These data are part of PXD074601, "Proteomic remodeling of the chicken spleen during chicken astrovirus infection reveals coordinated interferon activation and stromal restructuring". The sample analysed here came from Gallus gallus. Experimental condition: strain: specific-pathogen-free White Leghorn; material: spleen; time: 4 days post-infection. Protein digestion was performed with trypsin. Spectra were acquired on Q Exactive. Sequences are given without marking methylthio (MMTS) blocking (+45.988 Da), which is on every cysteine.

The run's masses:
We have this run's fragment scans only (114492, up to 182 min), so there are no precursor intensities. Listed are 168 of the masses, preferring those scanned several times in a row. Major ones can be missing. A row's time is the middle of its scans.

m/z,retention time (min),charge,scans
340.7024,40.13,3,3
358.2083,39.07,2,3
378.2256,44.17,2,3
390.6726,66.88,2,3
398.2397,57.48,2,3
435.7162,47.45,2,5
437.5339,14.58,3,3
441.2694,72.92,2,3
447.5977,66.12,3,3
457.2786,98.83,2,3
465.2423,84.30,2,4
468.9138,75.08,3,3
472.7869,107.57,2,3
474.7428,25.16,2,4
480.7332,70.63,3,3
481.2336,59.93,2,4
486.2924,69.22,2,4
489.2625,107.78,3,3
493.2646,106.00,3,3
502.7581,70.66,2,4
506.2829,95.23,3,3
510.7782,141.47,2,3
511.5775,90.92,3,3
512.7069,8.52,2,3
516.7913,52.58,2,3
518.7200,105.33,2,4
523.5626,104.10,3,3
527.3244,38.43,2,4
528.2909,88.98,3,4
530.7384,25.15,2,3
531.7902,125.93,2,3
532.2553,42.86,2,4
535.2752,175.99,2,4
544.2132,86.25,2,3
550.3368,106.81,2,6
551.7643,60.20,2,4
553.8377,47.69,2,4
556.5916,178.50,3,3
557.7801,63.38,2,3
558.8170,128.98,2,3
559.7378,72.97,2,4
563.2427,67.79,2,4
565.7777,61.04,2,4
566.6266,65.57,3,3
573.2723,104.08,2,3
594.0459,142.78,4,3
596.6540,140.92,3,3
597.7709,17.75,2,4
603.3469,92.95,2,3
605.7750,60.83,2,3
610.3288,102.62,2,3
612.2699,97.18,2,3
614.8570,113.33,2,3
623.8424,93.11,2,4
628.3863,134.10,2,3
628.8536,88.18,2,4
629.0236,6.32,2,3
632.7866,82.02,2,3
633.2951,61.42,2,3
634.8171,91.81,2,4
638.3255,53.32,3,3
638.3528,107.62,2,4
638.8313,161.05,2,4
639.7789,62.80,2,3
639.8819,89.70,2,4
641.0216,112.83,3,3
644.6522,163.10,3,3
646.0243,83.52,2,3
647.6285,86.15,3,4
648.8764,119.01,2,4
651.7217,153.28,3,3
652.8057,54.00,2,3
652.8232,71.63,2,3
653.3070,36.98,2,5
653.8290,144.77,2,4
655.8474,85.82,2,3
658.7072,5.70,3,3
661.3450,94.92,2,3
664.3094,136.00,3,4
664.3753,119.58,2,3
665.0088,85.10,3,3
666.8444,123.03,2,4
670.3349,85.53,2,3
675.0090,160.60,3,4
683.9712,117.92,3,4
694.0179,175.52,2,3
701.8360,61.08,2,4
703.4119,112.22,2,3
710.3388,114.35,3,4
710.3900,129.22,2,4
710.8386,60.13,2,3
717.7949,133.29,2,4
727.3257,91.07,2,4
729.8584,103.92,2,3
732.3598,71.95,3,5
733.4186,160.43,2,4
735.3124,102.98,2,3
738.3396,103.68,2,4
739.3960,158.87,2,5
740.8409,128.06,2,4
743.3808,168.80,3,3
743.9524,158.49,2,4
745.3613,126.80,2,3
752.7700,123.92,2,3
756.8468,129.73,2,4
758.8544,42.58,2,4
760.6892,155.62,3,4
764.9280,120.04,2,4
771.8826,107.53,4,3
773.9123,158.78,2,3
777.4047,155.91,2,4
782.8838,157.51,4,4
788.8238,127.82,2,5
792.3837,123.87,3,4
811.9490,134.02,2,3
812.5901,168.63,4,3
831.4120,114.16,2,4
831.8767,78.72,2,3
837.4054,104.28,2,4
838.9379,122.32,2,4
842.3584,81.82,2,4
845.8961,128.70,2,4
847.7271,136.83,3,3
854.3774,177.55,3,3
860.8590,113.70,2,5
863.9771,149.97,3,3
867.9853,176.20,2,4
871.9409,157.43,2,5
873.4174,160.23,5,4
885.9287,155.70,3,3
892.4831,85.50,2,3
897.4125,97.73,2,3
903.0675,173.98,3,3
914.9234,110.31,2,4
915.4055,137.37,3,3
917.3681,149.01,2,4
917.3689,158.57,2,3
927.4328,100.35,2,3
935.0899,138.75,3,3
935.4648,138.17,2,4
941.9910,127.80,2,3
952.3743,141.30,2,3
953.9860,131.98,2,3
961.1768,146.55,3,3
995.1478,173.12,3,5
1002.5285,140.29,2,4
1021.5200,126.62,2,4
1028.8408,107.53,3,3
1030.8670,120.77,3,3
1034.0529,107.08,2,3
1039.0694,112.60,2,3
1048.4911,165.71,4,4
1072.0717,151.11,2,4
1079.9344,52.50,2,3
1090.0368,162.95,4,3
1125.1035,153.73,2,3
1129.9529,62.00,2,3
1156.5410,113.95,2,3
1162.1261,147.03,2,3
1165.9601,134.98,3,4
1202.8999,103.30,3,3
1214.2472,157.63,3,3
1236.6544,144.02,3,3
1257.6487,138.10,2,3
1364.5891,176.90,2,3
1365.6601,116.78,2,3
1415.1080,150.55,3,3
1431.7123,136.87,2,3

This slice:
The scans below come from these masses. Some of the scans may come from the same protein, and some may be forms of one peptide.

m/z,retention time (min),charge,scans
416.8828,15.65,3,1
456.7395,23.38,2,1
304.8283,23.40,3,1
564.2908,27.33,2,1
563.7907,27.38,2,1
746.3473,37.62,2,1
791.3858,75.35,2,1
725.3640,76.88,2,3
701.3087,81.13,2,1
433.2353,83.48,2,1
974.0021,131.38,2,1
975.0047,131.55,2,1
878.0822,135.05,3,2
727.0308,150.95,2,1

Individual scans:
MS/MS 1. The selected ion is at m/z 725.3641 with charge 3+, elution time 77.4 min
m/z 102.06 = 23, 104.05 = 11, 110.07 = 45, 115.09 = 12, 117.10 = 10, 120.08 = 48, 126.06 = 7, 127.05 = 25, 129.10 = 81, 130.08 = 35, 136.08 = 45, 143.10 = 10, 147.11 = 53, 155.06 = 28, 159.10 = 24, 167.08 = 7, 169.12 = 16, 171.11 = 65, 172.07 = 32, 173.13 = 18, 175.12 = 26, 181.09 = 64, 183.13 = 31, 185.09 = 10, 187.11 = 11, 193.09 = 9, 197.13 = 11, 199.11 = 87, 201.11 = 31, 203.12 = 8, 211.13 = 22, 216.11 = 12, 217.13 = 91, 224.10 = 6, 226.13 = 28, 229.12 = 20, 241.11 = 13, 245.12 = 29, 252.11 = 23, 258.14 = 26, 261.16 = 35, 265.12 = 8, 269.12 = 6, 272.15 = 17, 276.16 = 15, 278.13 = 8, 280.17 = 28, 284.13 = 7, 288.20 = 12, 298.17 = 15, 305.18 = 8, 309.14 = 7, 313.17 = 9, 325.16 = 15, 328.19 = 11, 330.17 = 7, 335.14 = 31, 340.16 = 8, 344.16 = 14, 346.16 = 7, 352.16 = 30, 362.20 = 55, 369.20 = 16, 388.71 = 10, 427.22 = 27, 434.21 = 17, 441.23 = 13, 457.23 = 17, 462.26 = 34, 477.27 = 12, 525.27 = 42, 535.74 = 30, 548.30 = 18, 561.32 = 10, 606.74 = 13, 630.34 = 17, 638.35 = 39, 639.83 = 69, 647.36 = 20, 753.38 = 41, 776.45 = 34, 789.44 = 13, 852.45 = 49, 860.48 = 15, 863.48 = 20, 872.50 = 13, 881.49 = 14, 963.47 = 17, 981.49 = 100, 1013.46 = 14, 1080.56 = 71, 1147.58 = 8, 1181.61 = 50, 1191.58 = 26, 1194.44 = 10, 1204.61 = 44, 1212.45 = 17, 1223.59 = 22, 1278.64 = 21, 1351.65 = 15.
Peaks accounted for: none made
Putative peptide: none found
A peptide near this m/z would explain some peaks: GNPTVEVDLYTNK (2+), giving y1 147.11, y2 261.16, b3 269.12, y3 362.20, y4 525.27, y5 638.35, y6 753.38, y7 852.45, y8 981.49, y9 1080.56, y10 1181.61

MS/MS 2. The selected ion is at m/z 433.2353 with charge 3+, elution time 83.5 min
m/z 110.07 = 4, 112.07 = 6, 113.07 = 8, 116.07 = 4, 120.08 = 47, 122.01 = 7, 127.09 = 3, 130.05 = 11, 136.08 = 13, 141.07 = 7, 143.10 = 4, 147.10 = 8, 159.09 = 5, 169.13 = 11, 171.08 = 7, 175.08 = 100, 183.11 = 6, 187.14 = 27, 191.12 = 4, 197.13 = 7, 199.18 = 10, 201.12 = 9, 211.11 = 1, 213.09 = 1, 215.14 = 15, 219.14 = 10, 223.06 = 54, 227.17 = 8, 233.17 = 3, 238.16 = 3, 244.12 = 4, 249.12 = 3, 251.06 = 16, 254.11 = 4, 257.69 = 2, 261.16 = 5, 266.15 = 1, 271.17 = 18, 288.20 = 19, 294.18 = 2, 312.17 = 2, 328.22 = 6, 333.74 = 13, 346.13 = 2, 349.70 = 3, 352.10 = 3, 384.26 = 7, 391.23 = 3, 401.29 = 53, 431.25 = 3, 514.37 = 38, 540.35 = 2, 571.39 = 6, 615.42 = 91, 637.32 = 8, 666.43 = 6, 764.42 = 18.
Peaks accounted for: none made
Putative peptide: unknown

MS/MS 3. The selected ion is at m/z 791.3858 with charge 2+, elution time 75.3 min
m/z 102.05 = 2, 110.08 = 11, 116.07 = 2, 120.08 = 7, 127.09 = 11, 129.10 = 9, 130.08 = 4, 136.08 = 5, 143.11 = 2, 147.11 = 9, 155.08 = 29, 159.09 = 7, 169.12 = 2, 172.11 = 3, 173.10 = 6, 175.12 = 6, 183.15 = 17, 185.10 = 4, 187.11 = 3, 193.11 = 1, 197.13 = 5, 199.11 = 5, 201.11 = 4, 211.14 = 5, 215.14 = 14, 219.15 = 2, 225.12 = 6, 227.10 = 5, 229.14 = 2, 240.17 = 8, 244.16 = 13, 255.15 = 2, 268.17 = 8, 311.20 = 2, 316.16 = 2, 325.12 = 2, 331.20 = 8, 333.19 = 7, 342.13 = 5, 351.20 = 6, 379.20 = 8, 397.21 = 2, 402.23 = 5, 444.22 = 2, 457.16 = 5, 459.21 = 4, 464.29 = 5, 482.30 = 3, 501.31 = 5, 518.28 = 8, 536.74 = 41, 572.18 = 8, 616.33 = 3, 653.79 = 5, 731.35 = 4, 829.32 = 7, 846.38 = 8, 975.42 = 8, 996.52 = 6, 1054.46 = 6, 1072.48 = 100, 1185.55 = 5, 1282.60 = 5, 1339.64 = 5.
Peaks accounted for:
y3: 331.20
y4: 402.23
y5: 501.31
y6: 616.33
y7: 731.35
y8: 846.38
y9: 975.42
y10: 1072.48
y10²⁺: 536.74
y11: 1185.55
y13: 1339.64
b4: 397.21
y10-H2O: 1054.46
b2-H2O: 225.12
b4-H2O: 379.20
a1: 102.05
a2: 215.14
int. GP-CO: 127.09
int. GP: 155.08
int. PL-CO: 183.15
int. PL: 211.14
int. PE: 227.10
int. LGP: 268.17
int. PED: 342.13
int. PEDDD: 572.18
Putative peptide: ELGPLPEDDDVASPK
Probability: 99%

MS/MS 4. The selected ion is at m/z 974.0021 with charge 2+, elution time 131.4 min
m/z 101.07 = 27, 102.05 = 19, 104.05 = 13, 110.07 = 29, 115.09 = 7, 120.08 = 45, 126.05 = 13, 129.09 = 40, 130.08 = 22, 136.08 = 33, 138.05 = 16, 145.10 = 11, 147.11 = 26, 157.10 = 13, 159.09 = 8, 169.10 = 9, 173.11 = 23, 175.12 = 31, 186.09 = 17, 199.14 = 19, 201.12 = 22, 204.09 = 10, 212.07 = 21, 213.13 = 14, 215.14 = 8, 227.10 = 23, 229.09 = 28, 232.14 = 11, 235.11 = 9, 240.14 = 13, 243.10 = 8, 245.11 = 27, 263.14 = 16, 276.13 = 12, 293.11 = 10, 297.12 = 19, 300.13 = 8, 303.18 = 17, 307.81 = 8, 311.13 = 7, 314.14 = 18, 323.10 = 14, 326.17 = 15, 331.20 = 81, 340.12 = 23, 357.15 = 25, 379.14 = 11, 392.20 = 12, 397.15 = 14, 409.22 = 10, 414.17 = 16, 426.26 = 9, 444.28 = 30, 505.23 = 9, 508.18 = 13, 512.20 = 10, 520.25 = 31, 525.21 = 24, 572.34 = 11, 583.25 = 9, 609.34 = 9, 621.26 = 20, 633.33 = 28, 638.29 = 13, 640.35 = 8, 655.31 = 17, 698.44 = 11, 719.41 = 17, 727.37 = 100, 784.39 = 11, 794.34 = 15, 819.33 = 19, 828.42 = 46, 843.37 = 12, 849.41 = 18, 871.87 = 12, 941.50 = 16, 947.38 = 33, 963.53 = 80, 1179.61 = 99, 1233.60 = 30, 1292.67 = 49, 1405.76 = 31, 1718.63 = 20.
Peaks accounted for:
y1: 147.11
y3: 331.20
y4: 444.28
y5: 572.34
y6: 719.41
y8: 963.53
y10: 1179.61
y11: 1292.67
y12: 1405.76
b2: 229.09
b3: 357.15
b4: 414.17
b6: 655.31
y4-H2O: 426.26
b3-NH3: 340.12
b4-NH3: 397.15
b5-NH3: 525.21
b6-NH3: 638.29
int. QGQ: 314.14
int. PFF: 392.20
int. PFFQ: 520.25
int. PFFQL: 633.33
imm. Q: 101.07
imm. E: 102.05
imm. F: 120.08
Putative peptide: NNQGQLISEPFFQLPSK
Probability: 99%

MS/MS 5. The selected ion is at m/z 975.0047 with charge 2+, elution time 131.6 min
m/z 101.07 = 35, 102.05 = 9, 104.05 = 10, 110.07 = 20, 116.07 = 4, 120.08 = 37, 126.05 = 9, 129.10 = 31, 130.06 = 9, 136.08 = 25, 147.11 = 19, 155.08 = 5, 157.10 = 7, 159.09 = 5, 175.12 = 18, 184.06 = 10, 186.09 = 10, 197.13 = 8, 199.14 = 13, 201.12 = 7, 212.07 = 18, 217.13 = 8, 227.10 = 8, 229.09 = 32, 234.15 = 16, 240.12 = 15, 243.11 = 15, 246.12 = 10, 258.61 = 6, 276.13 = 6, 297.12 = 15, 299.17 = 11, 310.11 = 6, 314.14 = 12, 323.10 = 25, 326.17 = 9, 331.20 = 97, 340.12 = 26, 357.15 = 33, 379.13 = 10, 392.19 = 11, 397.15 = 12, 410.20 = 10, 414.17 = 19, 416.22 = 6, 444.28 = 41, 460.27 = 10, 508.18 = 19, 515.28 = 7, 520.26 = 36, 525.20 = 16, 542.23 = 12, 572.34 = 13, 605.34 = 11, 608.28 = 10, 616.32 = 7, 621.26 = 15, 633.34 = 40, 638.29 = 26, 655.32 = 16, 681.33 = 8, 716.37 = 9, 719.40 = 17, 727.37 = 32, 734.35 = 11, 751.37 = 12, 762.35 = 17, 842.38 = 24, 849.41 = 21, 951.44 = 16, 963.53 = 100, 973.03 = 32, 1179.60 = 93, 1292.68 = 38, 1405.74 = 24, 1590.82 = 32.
Peaks accounted for:
y1: 147.11
y2: 234.15
y3: 331.20
y4: 444.28
y5: 572.34
y6: 719.40
y8: 963.53
y10: 1179.60
y11: 1292.68
b2: 229.09
b3: 357.15
b4: 414.17
b5: 542.23
b6: 655.32
b2-NH3: 212.07
b3-NH3: 340.12
b4-NH3: 397.15
b5-NH3: 525.20
b6-NH3: 638.29
b7-NH3: 751.37
int. QG: 186.09
int. IS: 201.12
int. EP: 227.10
int. NQ: 243.11
int. FQ: 276.13
int. GQL: 299.17
int. QGQ: 314.14
int. PFF: 392.19
int. PFFQ: 520.26
int. PFFQL: 633.34
imm. Q: 101.07
imm. F: 120.08
Putative peptide: NNQGQLISEPFFQLPSK picked at isotope +2
Probability: 99%

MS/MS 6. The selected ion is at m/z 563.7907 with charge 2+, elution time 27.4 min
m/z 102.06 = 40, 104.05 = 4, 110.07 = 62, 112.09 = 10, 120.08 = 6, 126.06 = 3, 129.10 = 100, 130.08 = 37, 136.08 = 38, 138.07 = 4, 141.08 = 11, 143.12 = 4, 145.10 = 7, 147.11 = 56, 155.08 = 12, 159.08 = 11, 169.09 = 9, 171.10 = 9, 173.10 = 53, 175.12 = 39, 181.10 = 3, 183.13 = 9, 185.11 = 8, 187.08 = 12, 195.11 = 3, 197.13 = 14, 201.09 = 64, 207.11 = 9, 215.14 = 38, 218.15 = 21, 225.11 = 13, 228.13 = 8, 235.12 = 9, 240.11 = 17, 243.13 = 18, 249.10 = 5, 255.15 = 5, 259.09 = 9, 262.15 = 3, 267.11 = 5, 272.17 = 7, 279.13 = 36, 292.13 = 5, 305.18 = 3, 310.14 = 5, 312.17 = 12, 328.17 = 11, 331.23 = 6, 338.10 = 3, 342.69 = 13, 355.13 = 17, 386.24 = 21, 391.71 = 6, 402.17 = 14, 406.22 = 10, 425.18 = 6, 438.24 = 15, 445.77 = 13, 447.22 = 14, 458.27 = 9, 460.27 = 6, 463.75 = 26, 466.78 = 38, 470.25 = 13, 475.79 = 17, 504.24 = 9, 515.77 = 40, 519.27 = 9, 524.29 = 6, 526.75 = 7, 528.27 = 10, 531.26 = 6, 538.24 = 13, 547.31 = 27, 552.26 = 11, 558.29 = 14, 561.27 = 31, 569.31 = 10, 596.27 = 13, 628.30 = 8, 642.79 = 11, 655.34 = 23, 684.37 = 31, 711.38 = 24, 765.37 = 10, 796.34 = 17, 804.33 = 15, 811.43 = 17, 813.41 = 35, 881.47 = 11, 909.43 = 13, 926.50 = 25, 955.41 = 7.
Peaks accounted for:
y1: 147.11
y2: 218.15
y3: 331.23
y4: 460.27
y5: 547.31
y6: 684.37
y6²⁺: 342.69
y7: 813.41
y8: 926.50
y8²⁺: 463.75
y9²⁺: 528.27
b7: 796.34
b8: 909.43
y9-H2O²⁺: 519.27
imm. E: 102.06
imm. H: 110.07
Putative peptide: AEIEHSELAK
Probability: 99%

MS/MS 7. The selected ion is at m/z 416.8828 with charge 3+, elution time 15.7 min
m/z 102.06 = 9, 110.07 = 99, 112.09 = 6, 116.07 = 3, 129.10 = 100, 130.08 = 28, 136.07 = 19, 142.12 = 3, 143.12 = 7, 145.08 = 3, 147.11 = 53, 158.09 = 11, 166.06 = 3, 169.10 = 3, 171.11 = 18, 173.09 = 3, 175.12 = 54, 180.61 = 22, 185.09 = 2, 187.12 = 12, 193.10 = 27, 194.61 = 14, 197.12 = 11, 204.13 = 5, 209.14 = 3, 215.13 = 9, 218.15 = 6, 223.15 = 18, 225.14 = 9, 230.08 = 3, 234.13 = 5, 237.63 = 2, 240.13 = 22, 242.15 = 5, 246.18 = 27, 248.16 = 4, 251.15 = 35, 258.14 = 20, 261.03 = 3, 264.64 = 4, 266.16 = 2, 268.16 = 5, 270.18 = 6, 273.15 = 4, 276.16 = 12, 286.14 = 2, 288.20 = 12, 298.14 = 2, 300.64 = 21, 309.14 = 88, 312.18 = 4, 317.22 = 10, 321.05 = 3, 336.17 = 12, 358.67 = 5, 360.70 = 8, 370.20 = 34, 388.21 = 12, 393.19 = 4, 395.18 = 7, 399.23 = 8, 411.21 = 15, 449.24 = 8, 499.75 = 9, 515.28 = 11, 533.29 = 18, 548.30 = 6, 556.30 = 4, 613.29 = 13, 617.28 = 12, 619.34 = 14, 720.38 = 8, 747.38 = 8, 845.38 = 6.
Peaks accounted for:
y1: 147.11
y2: 276.16
y4: 533.29
y6: 747.38
y8²⁺: 499.75
y9²⁺: 556.30
b2: 251.15
b3: 388.21
b3²⁺: 194.61
b5: 617.28
b5²⁺: 309.14
b6²⁺: 358.67
b7: 845.38
y1-H2O: 129.10
y1-NH3: 130.08
y2-H2O: 258.14
y4-H2O: 515.28
b3-H2O: 370.20
b5-NH3²⁺: 300.64
a2: 223.15
parent-NH3³⁺: 411.21
int. ND: 230.08
imm. E: 102.06
imm. H: 110.07
Putative peptide: HLHNDVEKEK
Probability: 99%

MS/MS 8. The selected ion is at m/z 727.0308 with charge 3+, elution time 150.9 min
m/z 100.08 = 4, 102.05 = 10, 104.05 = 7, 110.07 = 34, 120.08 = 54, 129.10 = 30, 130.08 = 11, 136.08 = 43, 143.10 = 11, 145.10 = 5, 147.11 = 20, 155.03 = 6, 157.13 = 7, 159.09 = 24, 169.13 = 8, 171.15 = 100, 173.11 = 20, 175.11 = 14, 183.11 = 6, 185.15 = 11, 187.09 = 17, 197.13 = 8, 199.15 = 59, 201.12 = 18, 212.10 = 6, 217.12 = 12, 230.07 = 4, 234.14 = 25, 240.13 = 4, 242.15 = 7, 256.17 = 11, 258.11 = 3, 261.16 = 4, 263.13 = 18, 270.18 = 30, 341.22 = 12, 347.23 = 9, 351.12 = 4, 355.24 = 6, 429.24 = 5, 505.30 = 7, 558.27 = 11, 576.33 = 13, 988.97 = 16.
Peaks accounted for: none made
Putative peptide: no reliable match

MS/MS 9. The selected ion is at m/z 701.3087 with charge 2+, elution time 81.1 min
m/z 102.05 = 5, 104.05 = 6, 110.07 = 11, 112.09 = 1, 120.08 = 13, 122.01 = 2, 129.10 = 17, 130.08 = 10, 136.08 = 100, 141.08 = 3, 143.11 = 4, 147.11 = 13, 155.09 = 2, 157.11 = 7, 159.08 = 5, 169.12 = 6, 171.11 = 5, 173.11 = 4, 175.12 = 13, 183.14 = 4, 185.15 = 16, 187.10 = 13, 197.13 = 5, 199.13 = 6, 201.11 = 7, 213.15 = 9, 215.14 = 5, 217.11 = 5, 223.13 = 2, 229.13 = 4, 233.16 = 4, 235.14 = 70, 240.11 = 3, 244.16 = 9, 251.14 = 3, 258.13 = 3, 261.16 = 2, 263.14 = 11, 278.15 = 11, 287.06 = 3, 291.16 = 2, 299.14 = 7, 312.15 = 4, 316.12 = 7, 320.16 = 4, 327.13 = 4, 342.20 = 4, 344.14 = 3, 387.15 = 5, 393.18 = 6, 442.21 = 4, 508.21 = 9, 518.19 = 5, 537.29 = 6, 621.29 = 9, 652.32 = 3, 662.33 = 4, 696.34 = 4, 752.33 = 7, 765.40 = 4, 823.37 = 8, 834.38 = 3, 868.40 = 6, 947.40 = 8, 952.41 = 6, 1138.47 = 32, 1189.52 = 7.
Peaks accounted for:
y1: 147.11
y2: 278.15
y3: 393.18
y4: 508.21
y5: 621.29
y6: 752.33
y7: 823.37
y8: 952.41
y10: 1138.47
b2: 263.14
b3: 320.16
a2: 235.14
int. IDD: 344.14
int. GEEA: 387.15
imm. M: 104.05
imm. Y: 136.08
Putative peptide: YVGEEAMIDDMK picked at isotope +1
Probability: 99%

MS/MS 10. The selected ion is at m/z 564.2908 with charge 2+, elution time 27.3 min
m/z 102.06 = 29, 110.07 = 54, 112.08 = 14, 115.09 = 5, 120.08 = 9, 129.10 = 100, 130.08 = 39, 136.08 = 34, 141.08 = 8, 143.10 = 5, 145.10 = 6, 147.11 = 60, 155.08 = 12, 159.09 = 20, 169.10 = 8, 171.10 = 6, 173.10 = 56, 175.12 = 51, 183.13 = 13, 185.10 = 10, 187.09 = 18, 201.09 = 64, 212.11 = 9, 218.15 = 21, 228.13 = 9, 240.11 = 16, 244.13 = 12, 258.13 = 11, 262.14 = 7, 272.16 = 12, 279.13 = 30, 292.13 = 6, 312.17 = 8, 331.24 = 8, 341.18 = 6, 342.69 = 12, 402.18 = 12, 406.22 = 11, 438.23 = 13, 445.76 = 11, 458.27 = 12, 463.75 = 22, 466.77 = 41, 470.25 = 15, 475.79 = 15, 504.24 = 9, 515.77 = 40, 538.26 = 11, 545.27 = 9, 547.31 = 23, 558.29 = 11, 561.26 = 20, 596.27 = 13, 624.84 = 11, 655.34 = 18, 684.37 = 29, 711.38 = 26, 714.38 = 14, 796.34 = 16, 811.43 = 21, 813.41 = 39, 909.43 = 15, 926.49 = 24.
Peaks accounted for:
y1: 147.11
y2: 218.15
y3: 331.24
y5: 547.31
y6: 684.37
y6²⁺: 342.69
y7: 813.41
y8: 926.49
y8²⁺: 463.75
b7: 796.34
b8: 909.43
imm. E: 102.06
imm. H: 110.07
Putative peptide: AEIEHSELAK picked at isotope +1
Probability: 99%

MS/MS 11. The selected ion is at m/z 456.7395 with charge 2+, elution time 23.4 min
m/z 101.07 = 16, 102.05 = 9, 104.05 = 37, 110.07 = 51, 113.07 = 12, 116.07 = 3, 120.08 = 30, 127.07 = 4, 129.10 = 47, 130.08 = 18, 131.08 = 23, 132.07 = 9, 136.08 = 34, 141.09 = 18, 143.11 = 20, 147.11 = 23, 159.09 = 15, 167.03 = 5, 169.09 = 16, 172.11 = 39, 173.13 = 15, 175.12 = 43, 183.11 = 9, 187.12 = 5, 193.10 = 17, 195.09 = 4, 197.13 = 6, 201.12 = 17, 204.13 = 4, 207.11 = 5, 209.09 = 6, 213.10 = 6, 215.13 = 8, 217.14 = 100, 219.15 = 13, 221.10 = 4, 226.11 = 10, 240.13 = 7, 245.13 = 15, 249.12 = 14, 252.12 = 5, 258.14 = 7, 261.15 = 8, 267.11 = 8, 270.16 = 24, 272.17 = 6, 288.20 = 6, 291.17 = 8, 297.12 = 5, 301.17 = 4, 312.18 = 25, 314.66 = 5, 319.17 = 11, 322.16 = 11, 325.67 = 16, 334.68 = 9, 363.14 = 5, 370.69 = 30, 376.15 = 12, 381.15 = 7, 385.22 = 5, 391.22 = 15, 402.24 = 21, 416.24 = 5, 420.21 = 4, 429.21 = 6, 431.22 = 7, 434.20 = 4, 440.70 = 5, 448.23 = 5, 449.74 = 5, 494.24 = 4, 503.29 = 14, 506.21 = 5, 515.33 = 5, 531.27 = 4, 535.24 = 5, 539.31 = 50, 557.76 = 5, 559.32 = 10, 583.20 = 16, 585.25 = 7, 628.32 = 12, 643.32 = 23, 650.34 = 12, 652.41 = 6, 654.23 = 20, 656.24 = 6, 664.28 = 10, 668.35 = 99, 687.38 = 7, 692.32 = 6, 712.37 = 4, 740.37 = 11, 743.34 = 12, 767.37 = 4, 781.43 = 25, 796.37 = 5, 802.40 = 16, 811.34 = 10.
Peaks accounted for:
y1: 175.12
y2: 288.20
y3: 402.24
y4: 539.31
y4²⁺: 270.16
y5: 668.35
y5²⁺: 334.68
y6: 781.43
y6²⁺: 391.22
y3-NH3: 385.22
y5-H2O: 650.34
y5-H2O²⁺: 325.67
a2: 217.14
parent-NH3²⁺: 448.23
int. EHN-H2O: 363.14
int. EHN: 381.15
int. IEHN: 494.24
imm. M: 104.05
imm. H: 110.07
Putative peptide: MIEHNIR
Probability: 99%

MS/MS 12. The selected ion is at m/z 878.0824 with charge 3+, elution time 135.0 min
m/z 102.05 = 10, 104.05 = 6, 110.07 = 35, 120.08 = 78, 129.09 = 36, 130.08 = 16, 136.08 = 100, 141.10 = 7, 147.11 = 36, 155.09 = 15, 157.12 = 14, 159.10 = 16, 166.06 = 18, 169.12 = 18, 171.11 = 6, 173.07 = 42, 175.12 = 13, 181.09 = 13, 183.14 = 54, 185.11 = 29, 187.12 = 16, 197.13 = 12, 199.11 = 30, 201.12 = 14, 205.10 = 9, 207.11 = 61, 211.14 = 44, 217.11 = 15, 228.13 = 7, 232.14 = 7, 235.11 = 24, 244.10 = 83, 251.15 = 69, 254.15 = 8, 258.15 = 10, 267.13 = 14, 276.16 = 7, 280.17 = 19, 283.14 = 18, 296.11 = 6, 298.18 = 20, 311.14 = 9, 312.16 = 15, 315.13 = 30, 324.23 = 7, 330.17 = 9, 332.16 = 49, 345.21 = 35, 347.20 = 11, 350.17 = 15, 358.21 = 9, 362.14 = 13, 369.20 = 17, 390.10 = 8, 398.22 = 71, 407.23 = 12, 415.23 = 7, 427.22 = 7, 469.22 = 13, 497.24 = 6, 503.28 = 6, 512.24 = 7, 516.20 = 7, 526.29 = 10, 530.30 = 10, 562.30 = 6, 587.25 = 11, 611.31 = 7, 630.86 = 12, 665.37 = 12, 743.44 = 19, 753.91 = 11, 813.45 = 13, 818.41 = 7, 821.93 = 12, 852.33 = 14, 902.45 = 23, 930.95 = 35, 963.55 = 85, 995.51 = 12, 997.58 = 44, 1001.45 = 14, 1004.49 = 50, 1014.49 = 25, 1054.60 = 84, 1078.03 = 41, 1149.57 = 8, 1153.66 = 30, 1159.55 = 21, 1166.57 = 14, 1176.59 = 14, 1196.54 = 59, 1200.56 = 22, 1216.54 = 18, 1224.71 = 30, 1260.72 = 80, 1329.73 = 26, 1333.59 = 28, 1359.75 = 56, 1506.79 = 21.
Peaks accounted for:
y1: 147.11
y3: 345.21
y5: 611.31
y10: 1196.54
y11: 1333.59
y15²⁺: 902.45
y16²⁺: 930.95
y17²⁺: 1004.49
y18²⁺: 1078.03
y19²⁺: 1159.55
b3: 244.10
b4: 315.13
int. PIF: 358.21
int. FIH: 398.22
int. FGPI: 415.23
imm. E: 102.05
imm. H: 110.07
imm. F: 120.08
imm. Y: 136.08
Putative peptide: DGAAYFFGPIFIHPEETEHEPTK
Probability: 99%

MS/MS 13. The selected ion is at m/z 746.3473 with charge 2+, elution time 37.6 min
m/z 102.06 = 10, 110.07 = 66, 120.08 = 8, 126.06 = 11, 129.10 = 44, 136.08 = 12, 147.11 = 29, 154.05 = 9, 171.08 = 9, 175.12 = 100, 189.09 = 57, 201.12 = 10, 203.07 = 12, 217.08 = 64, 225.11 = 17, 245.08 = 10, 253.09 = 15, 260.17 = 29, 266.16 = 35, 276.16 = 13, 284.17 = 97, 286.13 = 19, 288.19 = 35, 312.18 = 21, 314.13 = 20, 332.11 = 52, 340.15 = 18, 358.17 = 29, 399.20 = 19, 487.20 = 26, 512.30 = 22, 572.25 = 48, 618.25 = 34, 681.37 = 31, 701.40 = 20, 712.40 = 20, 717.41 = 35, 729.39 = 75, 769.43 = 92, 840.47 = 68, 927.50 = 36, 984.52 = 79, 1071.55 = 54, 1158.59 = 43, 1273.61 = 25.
Peaks accounted for:
y1: 175.12
y2: 312.18
y4: 512.30
y6: 712.40
y7: 769.43
y8: 840.47
y9: 927.50
y10: 984.52
y11: 1071.55
y12: 1158.59
y13: 1273.61
b2: 217.08
b3: 332.11
a2: 189.09
int. LS: 201.12
int. DS: 203.07
int. ED: 245.08
imm. E: 102.06
imm. H: 110.07
Putative peptide: SEDSSGSAGLSSLHR picked at isotope +2
Probability: 99%

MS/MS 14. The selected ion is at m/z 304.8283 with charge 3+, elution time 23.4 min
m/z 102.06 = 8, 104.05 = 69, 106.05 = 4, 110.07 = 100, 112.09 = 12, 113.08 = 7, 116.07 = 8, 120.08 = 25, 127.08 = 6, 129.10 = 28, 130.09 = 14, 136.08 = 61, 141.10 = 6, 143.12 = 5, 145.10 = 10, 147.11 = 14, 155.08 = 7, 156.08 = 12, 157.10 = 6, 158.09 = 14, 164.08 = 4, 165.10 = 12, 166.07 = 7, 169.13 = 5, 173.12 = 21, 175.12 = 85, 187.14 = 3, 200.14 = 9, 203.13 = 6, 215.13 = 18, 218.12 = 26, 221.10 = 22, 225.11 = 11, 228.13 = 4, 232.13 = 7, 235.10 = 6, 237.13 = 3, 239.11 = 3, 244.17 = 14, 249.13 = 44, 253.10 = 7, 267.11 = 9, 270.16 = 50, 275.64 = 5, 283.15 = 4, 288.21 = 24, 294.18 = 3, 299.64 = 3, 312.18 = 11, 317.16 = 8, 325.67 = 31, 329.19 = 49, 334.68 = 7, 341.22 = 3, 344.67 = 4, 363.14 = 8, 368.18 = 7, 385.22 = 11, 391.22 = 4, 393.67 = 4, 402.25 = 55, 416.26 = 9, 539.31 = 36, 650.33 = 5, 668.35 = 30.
Same neutral mass as scan 11, at another charge and at about the same time. Recurring here: that scan's y1, y3, y4, y4²⁺, y5, y5²⁺ and y6²⁺.
Peaks accounted for:
y1: 175.12
y3: 402.25
y4: 539.31
y4²⁺: 270.16
y5: 668.35
y5²⁺: 334.68
y6²⁺: 391.22
y1-NH3: 158.09
y3-NH3: 385.22
y5-H2O: 650.33
y5-H2O²⁺: 325.67
int. NI-CO: 200.14
int. NI: 228.13
int. EH-CO: 239.11
int. EH: 267.11
imm. E: 102.06
imm. M: 104.05
imm. H: 110.07
imm. R-NH3: 112.09
Putative peptide: MIEHNIR
Probability: 99%

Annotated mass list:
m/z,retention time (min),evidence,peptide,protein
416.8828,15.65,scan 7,HLHNDVEKEK,PBRM1
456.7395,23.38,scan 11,MIEHNIR,PBRM1
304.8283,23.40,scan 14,MIEHNIR,PBRM1
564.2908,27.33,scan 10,AEIEHSELAK picked at isotope +1,PBRM1
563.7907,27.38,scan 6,AEIEHSELAK,PBRM1
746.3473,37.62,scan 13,SEDSSGSAGLSSLHR picked at isotope +2,PBRM1
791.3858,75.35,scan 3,ELGPLPEDDDVASPK,PBRM1
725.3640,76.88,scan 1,unlabelled,-
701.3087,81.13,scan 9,YVGEEAMIDDMK picked at isotope +1,PBRM1
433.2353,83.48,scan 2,unlabelled,-
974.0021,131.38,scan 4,NNQGQLISEPFFQLPSK,PBRM1
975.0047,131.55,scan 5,NNQGQLISEPFFQLPSK picked at isotope +2,PBRM1
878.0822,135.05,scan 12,DGAAYFFGPIFIHPEETEHEPTK,PBRM1
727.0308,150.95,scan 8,unlabelled,-

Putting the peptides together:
- Scans 3, 4, 5, 6, 7, 9, 10, 11, 12, 13 and 14: 8 peptides of Protein polybromo-1 (PBRM1, Q90941). These scans cover residues 282-291, 396-412, 568-574, 578-589, 622-636, 895-904, 929-943 and 1185-1207 of its 1633 residues.